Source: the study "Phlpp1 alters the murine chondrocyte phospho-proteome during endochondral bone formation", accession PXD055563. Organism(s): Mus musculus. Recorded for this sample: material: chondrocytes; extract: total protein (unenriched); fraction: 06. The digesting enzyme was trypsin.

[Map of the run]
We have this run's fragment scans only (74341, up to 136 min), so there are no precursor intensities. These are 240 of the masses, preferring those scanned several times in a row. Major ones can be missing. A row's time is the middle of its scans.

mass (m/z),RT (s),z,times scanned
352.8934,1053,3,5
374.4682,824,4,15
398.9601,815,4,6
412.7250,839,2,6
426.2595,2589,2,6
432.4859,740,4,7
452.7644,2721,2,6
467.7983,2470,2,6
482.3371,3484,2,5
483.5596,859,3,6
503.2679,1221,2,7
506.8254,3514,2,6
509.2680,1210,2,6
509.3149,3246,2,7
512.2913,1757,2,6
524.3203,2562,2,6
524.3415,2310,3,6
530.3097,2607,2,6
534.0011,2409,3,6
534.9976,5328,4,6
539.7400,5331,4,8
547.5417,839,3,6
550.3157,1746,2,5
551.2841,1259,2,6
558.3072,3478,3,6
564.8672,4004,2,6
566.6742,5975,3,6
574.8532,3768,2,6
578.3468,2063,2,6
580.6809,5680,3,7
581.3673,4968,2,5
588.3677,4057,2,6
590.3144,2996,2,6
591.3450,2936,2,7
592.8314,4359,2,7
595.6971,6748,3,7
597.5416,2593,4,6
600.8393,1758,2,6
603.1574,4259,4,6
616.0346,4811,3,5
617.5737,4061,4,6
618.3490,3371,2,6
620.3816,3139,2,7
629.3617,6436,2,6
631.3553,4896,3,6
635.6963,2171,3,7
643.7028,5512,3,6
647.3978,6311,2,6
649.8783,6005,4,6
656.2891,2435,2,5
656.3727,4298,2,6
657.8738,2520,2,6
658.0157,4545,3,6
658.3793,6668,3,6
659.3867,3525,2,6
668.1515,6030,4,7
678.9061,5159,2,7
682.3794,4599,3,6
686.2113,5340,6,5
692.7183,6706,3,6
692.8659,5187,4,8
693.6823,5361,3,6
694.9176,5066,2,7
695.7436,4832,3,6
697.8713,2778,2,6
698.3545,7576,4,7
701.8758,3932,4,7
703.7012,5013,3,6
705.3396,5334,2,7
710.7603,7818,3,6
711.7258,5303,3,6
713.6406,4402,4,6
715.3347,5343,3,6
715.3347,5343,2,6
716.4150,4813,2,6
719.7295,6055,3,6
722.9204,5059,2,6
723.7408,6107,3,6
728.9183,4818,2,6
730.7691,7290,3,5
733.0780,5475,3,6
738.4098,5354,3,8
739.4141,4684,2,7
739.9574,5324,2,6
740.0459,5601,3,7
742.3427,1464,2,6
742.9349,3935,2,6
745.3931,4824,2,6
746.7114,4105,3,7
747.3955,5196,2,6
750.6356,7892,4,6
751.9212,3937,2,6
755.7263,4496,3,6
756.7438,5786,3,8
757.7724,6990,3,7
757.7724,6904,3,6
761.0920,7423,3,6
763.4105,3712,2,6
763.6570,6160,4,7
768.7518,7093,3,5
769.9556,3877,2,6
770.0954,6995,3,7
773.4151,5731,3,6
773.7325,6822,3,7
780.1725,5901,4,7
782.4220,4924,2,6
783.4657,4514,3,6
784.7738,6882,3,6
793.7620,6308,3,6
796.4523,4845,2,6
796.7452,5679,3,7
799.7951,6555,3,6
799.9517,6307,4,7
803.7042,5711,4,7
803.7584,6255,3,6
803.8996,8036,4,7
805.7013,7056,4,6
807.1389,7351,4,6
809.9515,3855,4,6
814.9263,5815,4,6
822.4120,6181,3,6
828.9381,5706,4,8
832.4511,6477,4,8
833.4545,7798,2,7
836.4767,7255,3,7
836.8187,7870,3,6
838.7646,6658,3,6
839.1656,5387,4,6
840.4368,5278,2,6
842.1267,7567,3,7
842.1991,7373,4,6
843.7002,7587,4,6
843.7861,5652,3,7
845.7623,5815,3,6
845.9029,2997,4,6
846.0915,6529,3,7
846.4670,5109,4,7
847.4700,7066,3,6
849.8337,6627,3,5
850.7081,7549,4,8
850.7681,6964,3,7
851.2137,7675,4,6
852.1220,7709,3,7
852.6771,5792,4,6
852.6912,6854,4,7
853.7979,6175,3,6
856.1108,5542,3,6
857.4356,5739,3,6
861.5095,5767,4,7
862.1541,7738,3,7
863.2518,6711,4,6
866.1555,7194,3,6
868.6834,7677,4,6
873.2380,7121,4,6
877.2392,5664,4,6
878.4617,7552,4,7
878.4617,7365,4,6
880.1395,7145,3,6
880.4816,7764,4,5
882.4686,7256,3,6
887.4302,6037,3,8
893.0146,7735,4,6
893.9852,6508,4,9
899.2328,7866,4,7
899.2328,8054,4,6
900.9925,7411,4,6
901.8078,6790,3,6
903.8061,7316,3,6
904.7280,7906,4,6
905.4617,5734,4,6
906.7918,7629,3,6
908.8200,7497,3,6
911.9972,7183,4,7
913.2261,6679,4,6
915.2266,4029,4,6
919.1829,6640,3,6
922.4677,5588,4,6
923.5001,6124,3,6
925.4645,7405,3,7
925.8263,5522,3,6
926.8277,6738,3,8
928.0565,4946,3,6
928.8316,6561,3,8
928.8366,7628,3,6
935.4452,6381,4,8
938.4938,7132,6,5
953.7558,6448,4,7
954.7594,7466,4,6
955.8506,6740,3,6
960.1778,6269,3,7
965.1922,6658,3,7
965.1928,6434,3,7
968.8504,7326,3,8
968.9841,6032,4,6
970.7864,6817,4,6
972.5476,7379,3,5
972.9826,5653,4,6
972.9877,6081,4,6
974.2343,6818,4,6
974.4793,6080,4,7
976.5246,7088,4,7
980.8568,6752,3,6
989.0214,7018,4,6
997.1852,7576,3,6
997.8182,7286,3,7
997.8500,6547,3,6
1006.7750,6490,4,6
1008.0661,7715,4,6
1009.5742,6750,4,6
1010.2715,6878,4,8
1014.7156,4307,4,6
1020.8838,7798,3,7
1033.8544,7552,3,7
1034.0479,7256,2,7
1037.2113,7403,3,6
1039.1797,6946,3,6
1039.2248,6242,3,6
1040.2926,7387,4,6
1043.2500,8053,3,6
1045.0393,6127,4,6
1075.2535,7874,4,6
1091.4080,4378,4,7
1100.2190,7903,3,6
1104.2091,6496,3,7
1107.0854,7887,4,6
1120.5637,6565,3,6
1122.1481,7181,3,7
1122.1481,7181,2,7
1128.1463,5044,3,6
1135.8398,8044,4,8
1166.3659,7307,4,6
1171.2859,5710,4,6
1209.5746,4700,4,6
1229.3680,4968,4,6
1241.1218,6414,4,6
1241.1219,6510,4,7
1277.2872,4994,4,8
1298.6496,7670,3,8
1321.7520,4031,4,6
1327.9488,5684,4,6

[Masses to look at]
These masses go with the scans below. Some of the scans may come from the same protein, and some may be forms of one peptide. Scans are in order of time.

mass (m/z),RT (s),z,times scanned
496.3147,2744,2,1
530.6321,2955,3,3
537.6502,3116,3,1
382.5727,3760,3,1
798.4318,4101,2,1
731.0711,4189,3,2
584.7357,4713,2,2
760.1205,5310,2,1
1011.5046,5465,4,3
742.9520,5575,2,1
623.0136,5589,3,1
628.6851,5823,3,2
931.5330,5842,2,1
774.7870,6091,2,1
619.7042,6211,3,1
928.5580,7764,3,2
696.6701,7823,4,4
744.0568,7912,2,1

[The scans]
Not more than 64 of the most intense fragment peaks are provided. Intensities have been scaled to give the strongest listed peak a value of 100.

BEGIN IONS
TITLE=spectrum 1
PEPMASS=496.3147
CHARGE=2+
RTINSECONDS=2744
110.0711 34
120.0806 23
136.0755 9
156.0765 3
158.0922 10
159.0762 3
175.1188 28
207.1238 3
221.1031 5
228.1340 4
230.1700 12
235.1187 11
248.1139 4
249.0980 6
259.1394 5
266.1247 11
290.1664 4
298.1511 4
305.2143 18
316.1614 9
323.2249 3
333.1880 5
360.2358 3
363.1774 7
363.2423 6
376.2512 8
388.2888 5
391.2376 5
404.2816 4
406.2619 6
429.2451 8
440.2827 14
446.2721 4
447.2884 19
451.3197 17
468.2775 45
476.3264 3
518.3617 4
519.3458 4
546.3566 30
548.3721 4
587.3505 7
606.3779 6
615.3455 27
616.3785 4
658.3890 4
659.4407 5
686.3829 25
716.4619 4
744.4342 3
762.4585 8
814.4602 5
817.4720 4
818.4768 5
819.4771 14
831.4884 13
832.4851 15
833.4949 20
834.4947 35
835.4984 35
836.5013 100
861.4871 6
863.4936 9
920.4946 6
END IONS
Annotation:
- 175.12: y1 +R
- 333.19: y3 +GT
- 446.27: y4 +I
- 616.38: y6 +AV
- 376.25: b1 +(+304.21)-A
- 447.29: b2 +A
- 546.36: b3 +V
- 659.44: b4 +I
- 716.46: b5 +G
- 158.09: y1-NH3
- 259.14: y2-NH3
- 316.16: y3-NH3
- 429.25: y4-NH3
- 518.36: a3
- 305.21: whole tag
Suggested sequence: (+304.21)-AAVIGTR
Estimated probability: 99%

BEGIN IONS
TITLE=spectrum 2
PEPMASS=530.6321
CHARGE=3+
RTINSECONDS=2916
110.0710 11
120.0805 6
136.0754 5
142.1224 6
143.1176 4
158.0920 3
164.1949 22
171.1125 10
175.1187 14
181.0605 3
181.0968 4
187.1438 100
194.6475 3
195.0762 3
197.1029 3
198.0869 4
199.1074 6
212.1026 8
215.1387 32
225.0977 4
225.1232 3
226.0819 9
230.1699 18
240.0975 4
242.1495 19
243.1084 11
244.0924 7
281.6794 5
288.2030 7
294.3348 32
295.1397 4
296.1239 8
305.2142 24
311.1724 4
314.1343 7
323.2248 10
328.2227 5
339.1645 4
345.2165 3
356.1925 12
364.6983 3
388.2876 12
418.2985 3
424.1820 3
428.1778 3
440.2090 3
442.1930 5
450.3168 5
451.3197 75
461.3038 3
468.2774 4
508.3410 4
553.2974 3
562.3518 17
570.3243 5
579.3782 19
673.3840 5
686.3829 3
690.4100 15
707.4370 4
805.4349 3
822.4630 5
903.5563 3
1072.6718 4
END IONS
Annotation:
- 451.32: y1 +K(+304.21)
- 579.38: y2 +Q
- 707.44: y3 +Q
- 822.46: y4 +D
- 215.14: b2 +TI
- 328.22: b3 +I
- 570.32: b5 +QN
- 562.35: y2-NH3
- 281.68: y2-NH3^2+
- 690.41: y3-NH3
- 805.43: y4-NH3
- 553.30: b5-NH3
- 187.14: a2
- 171.11: int(PT-CO)
- 181.10: int(PT-H2O)
- 199.11: int(PT)
- 212.10: int(NP)
- 242.15: int(IQ)
- 243.11: int(QN)
- 244.09: int(DQ)
- 296.12: int(PTD-H2O)
- 314.13: int(PTD)
- 356.19: int(IQN)
- 428.18: int(NPTD)
- 442.19: int(PTDQ)
- 305.21: whole tag
Suggested sequence: TIIQNPTDQQK(+304.21)
Estimated probability: 99%

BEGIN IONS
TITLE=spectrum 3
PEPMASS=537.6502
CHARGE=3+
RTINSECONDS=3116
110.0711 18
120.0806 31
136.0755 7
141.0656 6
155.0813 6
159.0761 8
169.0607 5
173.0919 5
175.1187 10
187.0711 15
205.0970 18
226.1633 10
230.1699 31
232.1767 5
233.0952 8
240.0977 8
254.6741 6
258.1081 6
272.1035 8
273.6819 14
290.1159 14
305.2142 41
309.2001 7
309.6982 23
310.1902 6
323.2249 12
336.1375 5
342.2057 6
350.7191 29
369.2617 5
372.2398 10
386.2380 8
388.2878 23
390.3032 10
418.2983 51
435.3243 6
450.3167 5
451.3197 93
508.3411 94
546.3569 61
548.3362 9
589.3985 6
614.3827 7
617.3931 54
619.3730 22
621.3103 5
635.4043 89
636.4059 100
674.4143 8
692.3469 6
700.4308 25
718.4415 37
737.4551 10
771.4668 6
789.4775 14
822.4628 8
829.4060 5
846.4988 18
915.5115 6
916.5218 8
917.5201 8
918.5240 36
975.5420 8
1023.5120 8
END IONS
Annotation:
- 451.32: y1 +K(+304.21)
- 226.16: y1^2+
- 508.34: y2 +G
- 254.67: y2^2+
- 636.41: y3 +Q
- 822.46: y5 +GE
- 418.30: b1 +(+304.21)-L
- 546.36: b2 +Q
- 617.39: b3 +A
- 718.44: b4 +T
- 789.48: b5 +A
- 846.50: b6 +G
- 975.54: b7 +E
- 619.37: y3-NH3
- 310.19: y3-NH3^2+
- 700.43: b4-H2O
- 771.47: b5-H2O
- 390.30: a1
- 589.40: a3
- 155.08: int(AT-H2O)
- 159.08: int(GE-CO)
- 169.06: int(GE-H2O)
- 173.09: int(AT)
- 187.07: int(GE)
- 240.10: int(EQ-H2O)
- 258.11: int(EQ)
- 305.21: whole tag
Suggested sequence: (+304.21)-LQATAGEQGK(+304.21)
Estimated probability: 99%

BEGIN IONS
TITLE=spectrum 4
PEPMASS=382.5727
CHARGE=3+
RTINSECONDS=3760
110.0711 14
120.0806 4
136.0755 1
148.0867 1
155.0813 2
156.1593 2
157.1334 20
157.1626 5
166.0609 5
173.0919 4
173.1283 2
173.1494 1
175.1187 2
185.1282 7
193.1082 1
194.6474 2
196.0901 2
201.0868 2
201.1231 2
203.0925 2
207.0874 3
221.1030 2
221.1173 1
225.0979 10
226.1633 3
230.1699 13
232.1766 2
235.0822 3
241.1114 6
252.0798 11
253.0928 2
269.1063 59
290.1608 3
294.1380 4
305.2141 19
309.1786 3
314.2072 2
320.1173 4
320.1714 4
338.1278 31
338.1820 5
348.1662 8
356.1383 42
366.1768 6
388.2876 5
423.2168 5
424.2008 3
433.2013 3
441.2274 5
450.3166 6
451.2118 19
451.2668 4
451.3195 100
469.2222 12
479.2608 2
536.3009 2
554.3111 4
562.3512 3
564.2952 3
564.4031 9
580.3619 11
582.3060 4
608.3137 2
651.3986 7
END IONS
Annotation:
- 451.32: y1 +K(+304.21)
- 226.16: y1^2+
- 564.40: y2 +I
- 269.11: b2 +MH
- 356.14: b3 +S
- 469.22: b4 +L
- 582.31: b5 +L
- 338.13: b3-H2O
- 451.21: b4-H2O
- 564.30: b5-H2O
- 241.11: a2
- 441.23: a4
- 554.31: a5
- 173.13: int(SL-CO)
- 201.12: int(SL)
- 207.09: int(HS-H2O)
- 225.10: int(HS)
- 314.21: int(SLL)
- 320.17: int(HSL-H2O)
- 338.18: int(HSL)
- 451.27: int(HSLL)
- 110.07: immonium H
- 305.21: whole tag
Suggested sequence: MHSLLIK(+304.21)
Estimated probability: 95%

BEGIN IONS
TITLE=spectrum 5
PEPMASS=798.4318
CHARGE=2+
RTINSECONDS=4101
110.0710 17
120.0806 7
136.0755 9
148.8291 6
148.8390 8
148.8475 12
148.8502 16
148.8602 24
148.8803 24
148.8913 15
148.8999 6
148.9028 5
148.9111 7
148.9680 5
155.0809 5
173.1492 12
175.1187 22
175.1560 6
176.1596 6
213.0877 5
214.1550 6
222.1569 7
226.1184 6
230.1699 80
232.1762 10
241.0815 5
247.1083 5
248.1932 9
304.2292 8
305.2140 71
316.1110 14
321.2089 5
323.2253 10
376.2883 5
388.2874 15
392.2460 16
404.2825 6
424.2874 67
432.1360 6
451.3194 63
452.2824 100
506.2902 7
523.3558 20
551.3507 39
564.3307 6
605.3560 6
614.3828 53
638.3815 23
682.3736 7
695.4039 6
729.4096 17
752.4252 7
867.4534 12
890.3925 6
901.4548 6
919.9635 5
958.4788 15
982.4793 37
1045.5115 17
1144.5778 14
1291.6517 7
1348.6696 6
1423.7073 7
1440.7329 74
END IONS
Annotation:
- 451.32: y1 +K(+304.21)
- 614.38: y2 +Y
- 729.41: y3 +D
- 901.45: y5 +GD
- 958.48: y6 +G
- 1045.51: y7 +S
- 1144.58: y8 +V
- 452.28: b1 +(+304.21)-F
- 551.35: b2 +V
- 638.38: b3 +S
- 695.40: b4 +G
- 752.43: b5 +G
- 867.45: b6 +D
- 982.48: b7 +D
- 424.29: a1
- 523.36: a2
- 120.08: immonium F
- 136.08: immonium Y
- 305.21: whole tag
Suggested sequence: (+304.21)-FVSGGDDYK(+304.21)
Estimated probability: 99%

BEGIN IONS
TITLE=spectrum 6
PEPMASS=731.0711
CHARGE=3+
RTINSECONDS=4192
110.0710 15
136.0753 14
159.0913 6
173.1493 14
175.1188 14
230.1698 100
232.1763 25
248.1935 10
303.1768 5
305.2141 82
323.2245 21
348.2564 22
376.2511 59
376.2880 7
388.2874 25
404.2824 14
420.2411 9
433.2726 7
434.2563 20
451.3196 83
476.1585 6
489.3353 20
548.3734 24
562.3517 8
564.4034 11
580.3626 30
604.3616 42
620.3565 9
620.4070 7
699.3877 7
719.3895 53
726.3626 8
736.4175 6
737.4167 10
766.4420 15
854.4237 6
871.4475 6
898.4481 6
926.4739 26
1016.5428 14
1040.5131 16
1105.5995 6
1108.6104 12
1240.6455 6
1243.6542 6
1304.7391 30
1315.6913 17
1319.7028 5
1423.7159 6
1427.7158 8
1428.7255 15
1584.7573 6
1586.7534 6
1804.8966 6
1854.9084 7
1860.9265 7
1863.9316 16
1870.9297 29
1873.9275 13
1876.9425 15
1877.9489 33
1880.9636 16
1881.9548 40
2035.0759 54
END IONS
Annotation:
- 451.32: y1 +K(+304.21)
- 580.36: y2 +E
- 766.44: y3 +W
- 926.47: y4 +C(+57.02)
- 1040.51: y5 +N
- 376.25: b1 +(+304.21)-A
- 489.34: b2 +L
- 604.36: b3 +D
- 719.39: b4 +D
- 562.35: y2-H2O
- 348.26: a1
- 476.16: int(C(+57.02)WE)
- 159.09: immonium W
- 305.21: whole tag
Suggested sequence: (+304.21)-ALDDK(+304.21)NC(+57.02)WEK(+304.21)
Estimated probability: 99%

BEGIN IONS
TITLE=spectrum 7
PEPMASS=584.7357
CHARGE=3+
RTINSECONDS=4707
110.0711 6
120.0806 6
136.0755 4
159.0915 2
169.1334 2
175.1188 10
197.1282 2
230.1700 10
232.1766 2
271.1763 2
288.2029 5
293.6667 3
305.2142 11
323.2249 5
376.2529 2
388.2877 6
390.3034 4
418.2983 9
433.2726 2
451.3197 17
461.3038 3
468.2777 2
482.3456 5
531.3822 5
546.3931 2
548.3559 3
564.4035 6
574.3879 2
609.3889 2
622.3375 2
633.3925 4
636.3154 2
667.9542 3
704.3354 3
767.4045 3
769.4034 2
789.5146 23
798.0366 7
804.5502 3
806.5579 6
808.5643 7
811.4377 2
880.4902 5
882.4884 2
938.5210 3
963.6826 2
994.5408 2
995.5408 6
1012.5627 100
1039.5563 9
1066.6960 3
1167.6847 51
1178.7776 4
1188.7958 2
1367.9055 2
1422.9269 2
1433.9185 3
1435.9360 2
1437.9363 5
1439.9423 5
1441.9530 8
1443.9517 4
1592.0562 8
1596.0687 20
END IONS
Annotation:
- 451.32: y1 +K(+304.21)
- 564.40: y2 +L
- 789.51: y4 +PQ
- 667.95: y6^2+ +LK(+304.21)
- 418.30: b1 +(+304.21)-I
- 531.38: b2 +L
- 963.68: b3 +K(+304.21)
- 482.35: b3^2+
- 1188.80: b5 +PQ
- 546.39: y2-H2O
- 390.30: a1
- 305.21: whole tag
Suggested sequence: (+304.21)-ILK(+304.21)PQLK(+304.21)
Estimated probability: 90%
Looks chimeric with: (+304.21)-TSEFLLR [z=2] - y1 175.12, y2 288.20, y4 548.36, b3 622.34, b4 769.40, b5 882.49

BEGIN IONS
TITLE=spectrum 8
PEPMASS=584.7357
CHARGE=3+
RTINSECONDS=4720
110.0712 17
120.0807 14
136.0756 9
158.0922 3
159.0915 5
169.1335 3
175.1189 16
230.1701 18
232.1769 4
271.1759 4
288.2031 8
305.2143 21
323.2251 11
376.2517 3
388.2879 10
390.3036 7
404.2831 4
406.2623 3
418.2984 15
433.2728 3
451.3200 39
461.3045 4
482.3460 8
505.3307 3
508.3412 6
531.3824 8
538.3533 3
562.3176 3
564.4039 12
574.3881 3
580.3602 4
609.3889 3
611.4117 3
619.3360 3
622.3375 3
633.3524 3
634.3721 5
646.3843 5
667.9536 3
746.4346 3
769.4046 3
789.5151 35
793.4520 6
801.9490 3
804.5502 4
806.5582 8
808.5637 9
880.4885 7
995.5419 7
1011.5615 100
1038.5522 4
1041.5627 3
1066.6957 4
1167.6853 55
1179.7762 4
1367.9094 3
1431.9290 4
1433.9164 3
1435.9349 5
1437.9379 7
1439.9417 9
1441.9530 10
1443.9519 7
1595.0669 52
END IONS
Same precursor as scan 7 and at about the same time. The peaks in common include that scan's b1, b2, b3^2+, y1, y2, y4 and y6^2+.
Annotation:
- 451.32: y1 +K(+304.21)
- 564.40: y2 +L
- 789.52: y4 +PQ
- 611.41: y5^2+ +K(+304.21)
- 667.95: y6^2+ +L
- 418.30: b1 +(+304.21)-I
- 531.38: b2 +L
- 482.35: b3^2+ +K(+304.21)
- 390.30: a1
- 305.21: whole tag
Suggested sequence: (+304.21)-ILK(+304.21)PQLK(+304.21)
Estimated probability: 95%

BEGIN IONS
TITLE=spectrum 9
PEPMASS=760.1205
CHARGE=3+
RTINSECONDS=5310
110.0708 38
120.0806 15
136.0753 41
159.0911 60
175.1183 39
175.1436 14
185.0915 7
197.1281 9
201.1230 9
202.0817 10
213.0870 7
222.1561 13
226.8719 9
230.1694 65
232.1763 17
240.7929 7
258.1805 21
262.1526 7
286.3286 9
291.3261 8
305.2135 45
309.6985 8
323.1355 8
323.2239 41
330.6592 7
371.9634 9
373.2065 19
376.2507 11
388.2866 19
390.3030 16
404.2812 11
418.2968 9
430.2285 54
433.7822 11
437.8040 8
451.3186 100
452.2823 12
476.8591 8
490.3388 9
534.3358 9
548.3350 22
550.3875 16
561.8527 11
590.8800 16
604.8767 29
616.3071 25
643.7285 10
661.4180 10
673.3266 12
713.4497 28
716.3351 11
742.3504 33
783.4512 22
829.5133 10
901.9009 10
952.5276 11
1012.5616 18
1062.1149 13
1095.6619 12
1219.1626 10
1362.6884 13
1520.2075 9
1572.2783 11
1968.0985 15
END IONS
Annotation:
- 451.32: y1 +K(+304.21)
- 550.39: y2 +V
- 713.45: y3 +Y
- 433.78: b2^2+ +(+304.21)-K(+304.21)E
- 1095.66: b4 +TQ
- 548.34: b4^2+
- 604.88: b5^2+ +L
- 661.42: b6^2+ +L
- 783.45: b8^2+ +ED
- 136.08: immonium Y
- 305.21: whole tag
Suggested sequence: (+304.21)-K(+304.21)ETQLLEDYVK(+304.21)
Estimated probability: 99%

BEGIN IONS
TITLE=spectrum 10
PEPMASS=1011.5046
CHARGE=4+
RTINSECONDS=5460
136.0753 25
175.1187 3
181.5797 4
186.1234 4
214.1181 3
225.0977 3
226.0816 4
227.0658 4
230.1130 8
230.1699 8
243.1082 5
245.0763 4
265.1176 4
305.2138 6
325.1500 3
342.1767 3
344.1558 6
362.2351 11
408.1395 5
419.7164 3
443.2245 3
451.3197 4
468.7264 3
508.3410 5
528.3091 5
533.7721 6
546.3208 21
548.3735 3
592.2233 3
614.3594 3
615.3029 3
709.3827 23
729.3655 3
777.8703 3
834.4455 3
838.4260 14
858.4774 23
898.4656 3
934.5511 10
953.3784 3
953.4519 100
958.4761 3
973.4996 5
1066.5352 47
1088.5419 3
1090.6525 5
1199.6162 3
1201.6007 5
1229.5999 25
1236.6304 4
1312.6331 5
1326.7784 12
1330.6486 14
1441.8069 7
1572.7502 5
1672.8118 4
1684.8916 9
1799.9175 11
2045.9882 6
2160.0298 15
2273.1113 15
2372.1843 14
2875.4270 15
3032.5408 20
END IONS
Annotation:
- 451.32: y1 +K(+304.21)
- 508.34: y2 +G
- 934.55: y6
- 1090.65: y7 +R
- 614.36: y8^2+ +H
- 1326.78: y9 +V
- 1441.81: y10 +D
- 1684.89: y12 +QD
- 1799.92: y13 +D
- 2045.99: y15 +MD
- 2160.03: y16 +N
- 2273.11: y17 +I
- 2372.18: y18 +V
- 362.24: b1 +(+304.21)-G
- 546.32: b3 +PS
- 709.38: b4 +Y
- 838.43: b5 +E
- 953.45: b6 +D
- 1066.54: b7 +L
- 1229.60: b8 +Y
- 1330.65: b9 +T
- 1572.75: b11 +QN
- 528.31: b3-H2O
- 1312.63: b9-H2O
- 1201.60: a8
- 186.12: int(NV-CO)
- 214.12: int(NV)
- 227.07: int(ED-H2O)
- 230.11: int(TQ)
- 243.11: int(QN)
- 245.08: int(ED)
- 265.12: int(YT)
- 342.18: int(QNV)
- 344.16: int(TQN)
- 408.14: int(YED)
- 443.22: int(TQNV)
- 592.22: int(PSYED)
- 136.08: immonium Y
- 305.21: whole tag
Suggested sequence: (+304.21)-GPSYEDLYTQNVVINMDDQDDVHRPSLEGK(+304.21)
Estimated probability: 99%

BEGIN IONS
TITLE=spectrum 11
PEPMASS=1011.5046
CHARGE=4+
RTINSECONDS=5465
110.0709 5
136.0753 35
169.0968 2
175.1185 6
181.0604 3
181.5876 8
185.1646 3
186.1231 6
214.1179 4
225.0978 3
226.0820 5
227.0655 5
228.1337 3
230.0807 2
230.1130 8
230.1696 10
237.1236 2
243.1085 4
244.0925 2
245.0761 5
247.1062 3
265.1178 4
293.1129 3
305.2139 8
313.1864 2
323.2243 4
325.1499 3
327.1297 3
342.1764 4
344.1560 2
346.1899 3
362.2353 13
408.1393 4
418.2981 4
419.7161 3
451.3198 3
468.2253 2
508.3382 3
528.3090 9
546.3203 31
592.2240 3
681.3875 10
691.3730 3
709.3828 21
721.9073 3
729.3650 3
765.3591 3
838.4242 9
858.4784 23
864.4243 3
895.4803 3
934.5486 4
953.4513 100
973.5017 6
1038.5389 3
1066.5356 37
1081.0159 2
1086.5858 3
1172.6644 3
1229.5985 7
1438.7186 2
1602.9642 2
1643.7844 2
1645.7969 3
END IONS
The same precursor as scan 10 and at about the same time. The peaks in common include scan 10's b4, b5, b6, b7, b8, y1, y2 and y6.
Annotation:
- 451.32: y1 +K(+304.21)
- 508.34: y2 +G
- 934.55: y6
- 362.24: b1 +(+304.21)-G
- 546.32: b3 +PS
- 709.38: b4 +Y
- 838.42: b5 +E
- 953.45: b6 +D
- 1066.54: b7 +L
- 1229.60: b8 +Y
- 528.31: b3-H2O
- 691.37: b4-H2O
- 681.39: a4
- 1038.54: a7
- 186.12: int(NV-CO)
- 214.12: int(NV)
- 227.07: int(ED-H2O)
- 228.13: int(IN)
- 230.11: int(TQ)
- 237.12: int(YT-CO)
- 243.11: int(QN)
- 244.09: int(DQ)
- 245.08: int(ED)
- 247.11: int(YT-H2O)
- 265.12: int(YT)
- 293.11: int(YE)
- 313.19: int(NVV)
- 342.18: int(QNV)
- 344.16: int(TQN)
- 408.14: int(YED)
- 592.22: int(PSYED)
- 110.07: immonium H
- 136.08: immonium Y
- 305.21: whole tag
Suggested sequence: (+304.21)-GPSYEDLYTQNVVINMDDQDDVHRPSLEGK(+304.21)
Estimated probability: 90%

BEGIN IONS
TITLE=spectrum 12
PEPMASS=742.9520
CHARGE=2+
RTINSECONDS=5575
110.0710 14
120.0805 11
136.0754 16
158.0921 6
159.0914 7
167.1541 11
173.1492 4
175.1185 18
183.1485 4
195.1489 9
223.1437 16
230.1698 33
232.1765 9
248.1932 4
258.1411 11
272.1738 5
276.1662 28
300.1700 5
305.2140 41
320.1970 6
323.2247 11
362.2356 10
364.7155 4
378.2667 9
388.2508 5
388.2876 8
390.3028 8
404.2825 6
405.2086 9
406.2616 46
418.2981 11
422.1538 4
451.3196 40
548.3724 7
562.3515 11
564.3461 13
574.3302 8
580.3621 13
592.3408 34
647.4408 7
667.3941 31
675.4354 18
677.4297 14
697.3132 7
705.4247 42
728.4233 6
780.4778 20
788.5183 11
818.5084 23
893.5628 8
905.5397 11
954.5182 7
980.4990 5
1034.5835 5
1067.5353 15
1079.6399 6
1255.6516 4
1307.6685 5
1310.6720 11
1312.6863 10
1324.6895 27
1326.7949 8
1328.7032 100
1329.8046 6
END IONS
Annotation:
- 451.32: y1 +K(+304.21)
- 580.36: y2 +E
- 667.39: y3 +S
- 780.48: y4 +L
- 893.56: y5 +L
- 1079.64: y6 +W
- 406.26: b1 +(+304.21)-T
- 592.34: b2 +W
- 705.42: b3 +L
- 818.51: b4 +L
- 905.54: b5 +S
- 1034.58: b6 +E
- 562.35: y2-H2O
- 574.33: b2-H2O
- 378.27: a1
- 564.35: a2
- 677.43: a3
- 159.09: immonium W
- 305.21: whole tag
Suggested sequence: (+304.21)-TWLLSEK(+304.21)
Estimated probability: 99%
Looks chimeric with: (+304.21)-ISGLIYEETR [z=2] - y1 175.12, y2 276.17, y3 405.21, b4 675.44, y5 697.31, b5 788.52, y8 980.50, y9 1067.54

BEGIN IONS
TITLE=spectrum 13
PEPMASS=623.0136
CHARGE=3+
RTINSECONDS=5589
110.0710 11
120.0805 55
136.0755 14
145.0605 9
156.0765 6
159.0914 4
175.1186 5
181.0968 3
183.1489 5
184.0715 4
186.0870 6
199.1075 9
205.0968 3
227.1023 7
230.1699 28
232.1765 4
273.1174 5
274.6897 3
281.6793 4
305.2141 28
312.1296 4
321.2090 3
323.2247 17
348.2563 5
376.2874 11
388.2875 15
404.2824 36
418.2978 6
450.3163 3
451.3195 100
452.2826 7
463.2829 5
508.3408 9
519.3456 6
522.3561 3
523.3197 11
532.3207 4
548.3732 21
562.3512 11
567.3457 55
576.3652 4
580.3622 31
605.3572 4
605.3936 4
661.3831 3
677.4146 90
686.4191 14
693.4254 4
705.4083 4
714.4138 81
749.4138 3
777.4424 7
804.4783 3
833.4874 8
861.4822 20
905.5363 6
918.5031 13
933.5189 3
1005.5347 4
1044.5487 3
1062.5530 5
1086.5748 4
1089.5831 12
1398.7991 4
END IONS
Annotation:
- 451.32: y1 +K(+304.21)
- 580.36: y2 +E
- 677.41: y3 +P
- 404.28: b1 +(+304.21)-V
- 567.35: b2 +Y
- 714.41: b3 +F
- 861.48: b4 +F
- 918.50: b5 +G
- 1005.53: b6 +S
- 1062.55: b7 +G
- 562.35: y2-H2O
- 281.68: y2-H2O^2+
- 1044.55: b7-H2O
- 376.29: a1
- 686.42: a3
- 833.49: a4
- 145.06: int(GS)
- 186.09: int(GQ)
- 199.11: int(PE-CO)
- 205.10: int(FG)
- 227.10: int(PE)
- 273.12: int(SGQ)
- 120.08: immonium F
- 136.08: immonium Y
- 305.21: whole tag
Suggested sequence: (+304.21)-VYFFGSGQPEK(+304.21)
Estimated probability: 99%

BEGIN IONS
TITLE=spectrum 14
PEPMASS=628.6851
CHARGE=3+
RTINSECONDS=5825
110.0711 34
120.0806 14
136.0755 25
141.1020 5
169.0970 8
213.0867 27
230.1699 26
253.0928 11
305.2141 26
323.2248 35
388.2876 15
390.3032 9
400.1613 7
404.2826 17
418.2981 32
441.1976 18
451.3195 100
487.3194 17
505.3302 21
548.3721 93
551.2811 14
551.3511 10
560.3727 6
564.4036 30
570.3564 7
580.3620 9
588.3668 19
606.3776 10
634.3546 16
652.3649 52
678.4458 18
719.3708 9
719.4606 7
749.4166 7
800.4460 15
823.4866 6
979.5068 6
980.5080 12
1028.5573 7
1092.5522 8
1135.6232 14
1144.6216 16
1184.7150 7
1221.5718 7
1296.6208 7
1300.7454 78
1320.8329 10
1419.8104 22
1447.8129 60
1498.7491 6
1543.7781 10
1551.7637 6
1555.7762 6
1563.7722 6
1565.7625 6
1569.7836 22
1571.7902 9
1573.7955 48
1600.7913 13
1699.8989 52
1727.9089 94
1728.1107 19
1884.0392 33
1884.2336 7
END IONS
Annotation:
- 451.32: y1 +K(+304.21)
- 564.40: y2 +I
- 1135.62: y7
- 749.42: b4
- 1221.57: b8
- 1884.04: precursor
- 136.08: immonium Y
- 305.21: whole tag
Suggested sequence: (+304.21)-MVVDSAYEVIK(+304.21) with a sodium ion in place of a proton (+21.982 Da); the site is not settled
Estimated probability: 35%

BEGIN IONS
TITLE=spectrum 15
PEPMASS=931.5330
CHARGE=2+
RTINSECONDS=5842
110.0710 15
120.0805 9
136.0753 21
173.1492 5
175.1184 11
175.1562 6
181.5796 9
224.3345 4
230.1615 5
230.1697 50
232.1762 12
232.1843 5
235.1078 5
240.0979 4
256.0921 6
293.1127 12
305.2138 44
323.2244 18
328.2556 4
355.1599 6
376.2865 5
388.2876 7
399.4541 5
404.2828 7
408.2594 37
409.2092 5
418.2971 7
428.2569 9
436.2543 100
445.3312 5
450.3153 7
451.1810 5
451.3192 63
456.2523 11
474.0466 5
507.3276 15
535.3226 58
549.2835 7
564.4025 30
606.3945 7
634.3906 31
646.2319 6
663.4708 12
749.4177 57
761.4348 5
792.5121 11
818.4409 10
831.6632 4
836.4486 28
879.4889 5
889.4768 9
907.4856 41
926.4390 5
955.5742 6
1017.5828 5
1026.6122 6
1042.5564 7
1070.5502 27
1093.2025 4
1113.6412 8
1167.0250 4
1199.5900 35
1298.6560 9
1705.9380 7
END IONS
Annotation:
- 451.32: y1 +K(+304.21)
- 564.40: y2 +I
- 663.47: y3 +V
- 792.51: y4 +E
- 955.57: y5 +Y
- 1026.61: y6 +A
- 1113.64: y7 +S
- 436.25: b1 +(+304.21)-M
- 535.32: b2 +V
- 634.39: b3 +V
- 749.42: b4 +D
- 836.45: b5 +S
- 907.49: b6 +A
- 1070.55: b7 +Y
- 1199.59: b8 +E
- 1298.66: b9 +V
- 818.44: b5-H2O
- 889.48: b6-H2O
- 408.26: a1
- 507.33: a2
- 606.39: a3
- 879.49: a6
- 1042.56: a7
- 235.11: int(AY)
- 293.11: int(YE)
- 451.18: int(SAYE)
- 136.08: immonium Y
- 305.21: whole tag
Suggested sequence: (+304.21)-MVVDSAYEVIK(+304.21)
Estimated probability: 99%

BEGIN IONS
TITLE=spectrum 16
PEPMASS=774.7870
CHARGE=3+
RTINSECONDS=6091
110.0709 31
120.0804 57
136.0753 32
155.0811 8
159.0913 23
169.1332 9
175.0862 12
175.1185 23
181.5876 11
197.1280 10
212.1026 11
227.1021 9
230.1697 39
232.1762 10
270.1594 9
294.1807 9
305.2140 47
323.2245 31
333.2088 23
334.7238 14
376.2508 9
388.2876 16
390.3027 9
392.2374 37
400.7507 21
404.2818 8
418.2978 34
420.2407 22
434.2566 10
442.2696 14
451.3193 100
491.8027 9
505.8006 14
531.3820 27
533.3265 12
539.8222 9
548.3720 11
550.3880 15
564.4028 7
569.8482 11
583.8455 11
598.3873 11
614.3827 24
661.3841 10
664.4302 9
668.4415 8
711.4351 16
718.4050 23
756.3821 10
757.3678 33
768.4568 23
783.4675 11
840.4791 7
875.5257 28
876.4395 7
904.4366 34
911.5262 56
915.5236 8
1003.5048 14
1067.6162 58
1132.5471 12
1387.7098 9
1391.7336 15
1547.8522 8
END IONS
Annotation:
- 451.32: y1 +K(+304.21)
- 614.38: y2 +Y
- 711.44: y3 +P
- 768.46: y4 +G
- 915.52: y5 +F
- 418.30: b1 +(+304.21)-L
- 531.38: b2 +L
- 668.44: b3 +H
- 334.72: b3^2+
- 783.47: b4 +D
- 392.24: b4^2+
- 911.53: b5 +Q
- 505.80: b6^2+ +V
- 1067.62: b7 +G
- 583.85: b8^2+ +V
- 390.30: a1
- 155.08: int(GP)
- 110.07: immonium H
- 120.08: immonium F
- 136.08: immonium Y
- 305.21: whole tag
Suggested sequence: (+304.21)-LLHDQVGVIQFGPYK(+304.21)
Estimated probability: 99%

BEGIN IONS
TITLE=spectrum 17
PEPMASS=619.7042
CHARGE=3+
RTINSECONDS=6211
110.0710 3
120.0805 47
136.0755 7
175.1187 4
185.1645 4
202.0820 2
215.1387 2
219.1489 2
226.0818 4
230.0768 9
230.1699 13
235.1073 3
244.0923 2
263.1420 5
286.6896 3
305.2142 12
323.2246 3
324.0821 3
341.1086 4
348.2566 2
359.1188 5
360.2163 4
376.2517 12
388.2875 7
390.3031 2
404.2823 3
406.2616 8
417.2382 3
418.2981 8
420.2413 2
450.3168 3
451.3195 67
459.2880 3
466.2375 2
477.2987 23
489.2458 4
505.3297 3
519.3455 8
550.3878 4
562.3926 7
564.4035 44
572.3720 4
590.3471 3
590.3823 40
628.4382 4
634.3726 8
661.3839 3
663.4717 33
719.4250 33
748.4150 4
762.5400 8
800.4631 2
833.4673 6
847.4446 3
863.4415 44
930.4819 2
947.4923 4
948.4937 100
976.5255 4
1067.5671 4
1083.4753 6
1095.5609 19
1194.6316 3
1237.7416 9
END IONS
Annotation:
- 451.32: y1 +K(+304.21)
- 564.40: y2 +L
- 663.47: y3 +V
- 762.54: y4 +V
- 376.25: b1 +(+304.21)-A
- 477.30: b2 +T
- 590.38: b3 +L
- 719.43: b4 +E
- 833.47: b5 +N
- 948.49: b6 +D
- 1095.56: b7 +F
- 1194.63: b8 +V
- 459.29: b2-H2O
- 572.37: b3-H2O
- 930.48: b6-H2O
- 348.26: a1
- 562.39: a3
- 1067.57: a7
- 202.08: int(ND-CO)
- 215.14: int(TL)
- 226.08: int(EN-H2O)
- 230.08: int(ND)
- 244.09: int(EN)
- 341.11: int(END-H2O)
- 359.12: int(END)
- 120.08: immonium F
- 305.21: whole tag
Suggested sequence: (+304.21)-ATLENDFVVLK(+304.21)
Estimated probability: 99%

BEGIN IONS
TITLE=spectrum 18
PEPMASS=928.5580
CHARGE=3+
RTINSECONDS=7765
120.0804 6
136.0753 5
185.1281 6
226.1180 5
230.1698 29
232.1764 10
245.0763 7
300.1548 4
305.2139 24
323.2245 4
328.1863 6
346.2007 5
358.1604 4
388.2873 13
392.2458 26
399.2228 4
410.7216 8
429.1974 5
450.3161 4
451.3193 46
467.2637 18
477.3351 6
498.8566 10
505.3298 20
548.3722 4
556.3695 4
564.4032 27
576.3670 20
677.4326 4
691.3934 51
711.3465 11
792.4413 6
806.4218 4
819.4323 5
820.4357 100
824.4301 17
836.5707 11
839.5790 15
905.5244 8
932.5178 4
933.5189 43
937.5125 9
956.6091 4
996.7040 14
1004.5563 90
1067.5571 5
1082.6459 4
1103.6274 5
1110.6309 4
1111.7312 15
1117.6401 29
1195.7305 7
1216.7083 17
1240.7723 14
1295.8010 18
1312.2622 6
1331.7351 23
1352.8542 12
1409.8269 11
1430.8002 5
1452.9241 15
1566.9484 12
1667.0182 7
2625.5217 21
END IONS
Annotation:
- 451.32: y1 +K(+304.21)
- 564.40: y2 +L
- 996.70: y3 +K(+304.21)
- 498.86: y3^2+
- 1111.73: y4 +D
- 556.37: y4^2+
- 1240.77: y5 +E
- 677.43: y6^2+ +L
- 1452.92: y7 +V
- 1667.02: y9 +VD
- 392.25: b1 +(+304.21)-S
- 505.33: b2 +L
- 576.37: b3 +A
- 691.39: b4 +D
- 820.44: b5 +E
- 933.52: b6 +L
- 1004.56: b7 +A
- 1117.64: b8 +L
- 1216.71: b9 +V
- 1331.74: b10 +D
- 1430.80: b11 +V
- 1110.63: b15^2+
- 477.34: a2
- 548.37: a3
- 792.44: a5
- 905.52: a6
- 185.13: int(LA)
- 245.08: int(DE)
- 300.15: int(LAD)
- 328.19: int(LVD)
- 358.16: int(DEL)
- 399.22: int(ALVD)
- 429.20: int(LADE)
- 305.21: whole tag
Suggested sequence: (+304.21)-SLADELALVDVLEDK(+304.21)LK(+304.21)
Estimated probability: 99%

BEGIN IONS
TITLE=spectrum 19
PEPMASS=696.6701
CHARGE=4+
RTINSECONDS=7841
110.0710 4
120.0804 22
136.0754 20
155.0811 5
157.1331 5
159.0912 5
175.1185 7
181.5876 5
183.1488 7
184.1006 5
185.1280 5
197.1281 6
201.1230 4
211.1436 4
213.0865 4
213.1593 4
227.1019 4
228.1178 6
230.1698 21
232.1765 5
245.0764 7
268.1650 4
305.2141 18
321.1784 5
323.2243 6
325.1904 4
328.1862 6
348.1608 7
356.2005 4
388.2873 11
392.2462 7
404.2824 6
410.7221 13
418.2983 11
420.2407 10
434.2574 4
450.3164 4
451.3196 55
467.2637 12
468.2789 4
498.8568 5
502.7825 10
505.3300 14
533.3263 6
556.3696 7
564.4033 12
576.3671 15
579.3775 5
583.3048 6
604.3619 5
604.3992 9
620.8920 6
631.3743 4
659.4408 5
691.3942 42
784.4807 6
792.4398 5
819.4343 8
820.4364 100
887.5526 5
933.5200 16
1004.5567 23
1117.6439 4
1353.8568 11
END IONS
The same neutral mass as scan 18, in a different charge state. Recurring here: scan 18's b5, b6, b7, b8, y1, y2, y3^2+ and y4^2+.
Annotation:
- 451.32: y1 +K(+304.21)
- 564.40: y2 +L
- 498.86: y3^2+ +K(+304.21)
- 556.37: y4^2+ +D
- 620.89: y5^2+ +E
- 1353.86: y6 +L
- 784.48: y8^2+ +DV
- 392.25: b1 +(+304.21)-S
- 505.33: b2 +L
- 576.37: b3 +A
- 691.39: b4 +D
- 820.44: b5 +E
- 933.52: b6 +L
- 1004.56: b7 +A
- 1117.64: b8 +L
- 792.44: a5
- 157.13: int(LA-CO)
- 185.13: int(LA)
- 213.16: int(LV)
- 245.08: int(DE)
- 328.19: int(LVD)
- 305.21: whole tag
Suggested sequence: (+304.21)-SLADELALVDVLEDK(+304.21)LK(+304.21)
Estimated probability: 99%

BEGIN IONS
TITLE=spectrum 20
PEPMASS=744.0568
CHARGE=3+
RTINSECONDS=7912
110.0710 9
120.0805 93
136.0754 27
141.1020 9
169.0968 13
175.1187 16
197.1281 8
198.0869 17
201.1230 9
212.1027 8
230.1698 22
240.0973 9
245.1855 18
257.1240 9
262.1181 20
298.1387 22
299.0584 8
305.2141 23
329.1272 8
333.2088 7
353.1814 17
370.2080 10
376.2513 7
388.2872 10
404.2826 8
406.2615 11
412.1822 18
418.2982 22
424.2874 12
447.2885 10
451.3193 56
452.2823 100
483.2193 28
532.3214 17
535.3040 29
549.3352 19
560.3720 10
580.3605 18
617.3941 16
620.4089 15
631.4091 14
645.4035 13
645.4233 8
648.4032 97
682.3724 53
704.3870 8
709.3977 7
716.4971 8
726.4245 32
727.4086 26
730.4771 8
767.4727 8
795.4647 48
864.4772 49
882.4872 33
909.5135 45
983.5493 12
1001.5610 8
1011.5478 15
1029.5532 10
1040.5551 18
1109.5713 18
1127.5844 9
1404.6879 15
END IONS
Annotation:
- 245.19: y2 +LL
- 452.28: b1 +(+304.21)-F
- 549.34: b2 +P
- 648.40: b3 +V
- 795.46: b4 +F
- 909.51: b5 +N
- 1040.56: b6 +M
- 1127.58: b7 +S
- 1404.69: b9 +YN
- 1109.57: b7-H2O
- 424.29: a1
- 620.41: a3
- 767.47: a4
- 298.14: int(PAE)
- 412.18: int(NPAE)
- 483.22: int(PAENA)
- 120.08: immonium F
- 136.08: immonium Y
- 305.21: whole tag
Suggested sequence: (+304.21)-FPVFNMSYNPAENAVLL
Estimated probability: 99%

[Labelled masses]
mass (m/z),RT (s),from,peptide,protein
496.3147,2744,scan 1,(+304.21)-AAVIGTR,Tmem167b
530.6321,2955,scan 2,TIIQNPTDQQK(+304.21),Pa2g4
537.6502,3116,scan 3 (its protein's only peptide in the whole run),(+304.21)-LQATAGEQGK(+304.21),Stat6 (rests on one peptide)
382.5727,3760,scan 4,MHSLLIK(+304.21),Copa
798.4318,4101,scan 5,(+304.21)-FVSGGDDYK(+304.21),Copa
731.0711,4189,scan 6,(+304.21)-ALDDK(+304.21)NC(+57.02)WEK(+304.21),Copa
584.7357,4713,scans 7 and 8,(+304.21)-ILK(+304.21)PQLK(+304.21),Phip
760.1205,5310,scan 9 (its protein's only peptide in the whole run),(+304.21)-K(+304.21)ETQLLEDYVK(+304.21),Man1b1 (rests on one peptide)
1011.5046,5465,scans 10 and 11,(+304.21)-GPSYEDLYTQNVVINMDDQDDVHRPSLEGK(+304.21),Gtf2e1
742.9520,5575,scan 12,(+304.21)-TWLLSEK(+304.21),Tmem167b
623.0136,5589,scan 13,(+304.21)-VYFFGSGQPEK(+304.21),Phip
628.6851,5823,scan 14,"(+304.21)-MVVDSAYEVIK(+304.21) and a sodium ion in place of a proton (+21.982 Da), position not fixed by the fragments (only a guess)","Ldhb, if the peptide is right"
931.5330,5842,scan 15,(+304.21)-MVVDSAYEVIK(+304.21),Ldhb
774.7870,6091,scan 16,(+304.21)-LLHDQVGVIQFGPYK(+304.21),Copa
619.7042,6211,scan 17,(+304.21)-ATLENDFVVLK(+304.21),-
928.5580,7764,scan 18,(+304.21)-SLADELALVDVLEDK(+304.21)LK(+304.21),Ldhb
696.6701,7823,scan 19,(+304.21)-SLADELALVDVLEDK(+304.21)LK(+304.21),Ldhb
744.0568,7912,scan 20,(+304.21)-FPVFNMSYNPAENAVLL,Copa

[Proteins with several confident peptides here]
- Scans 1 and 12: 2 peptides of Protein kish-B (Tmem167b, Q80X45). These scans cover residues 32-38 and 48-54 of its 74 residues.
- Scans 4, 5, 6, 16 and 20: 5 peptides of Coatomer subunit alpha (Copa, Q8CIE6). These scans cover residues 66-74, 363-379, 432-438, 667-676 and 942-956 of its 1224 residues.
- Scans 7, 8 and 13: 2 peptides of PH-interacting protein (Phip, Q8VDD9). These scans cover residues 347-357 and 1464-1470 of its 1821 residues.
- Scans 15, 18 and 19: 2 peptides of L-lactate dehydrogenase B chain (Ldhb, P16125). These scans cover residues 44-60 and 234-244 of its 334 residues. Scan 14 may belong here too.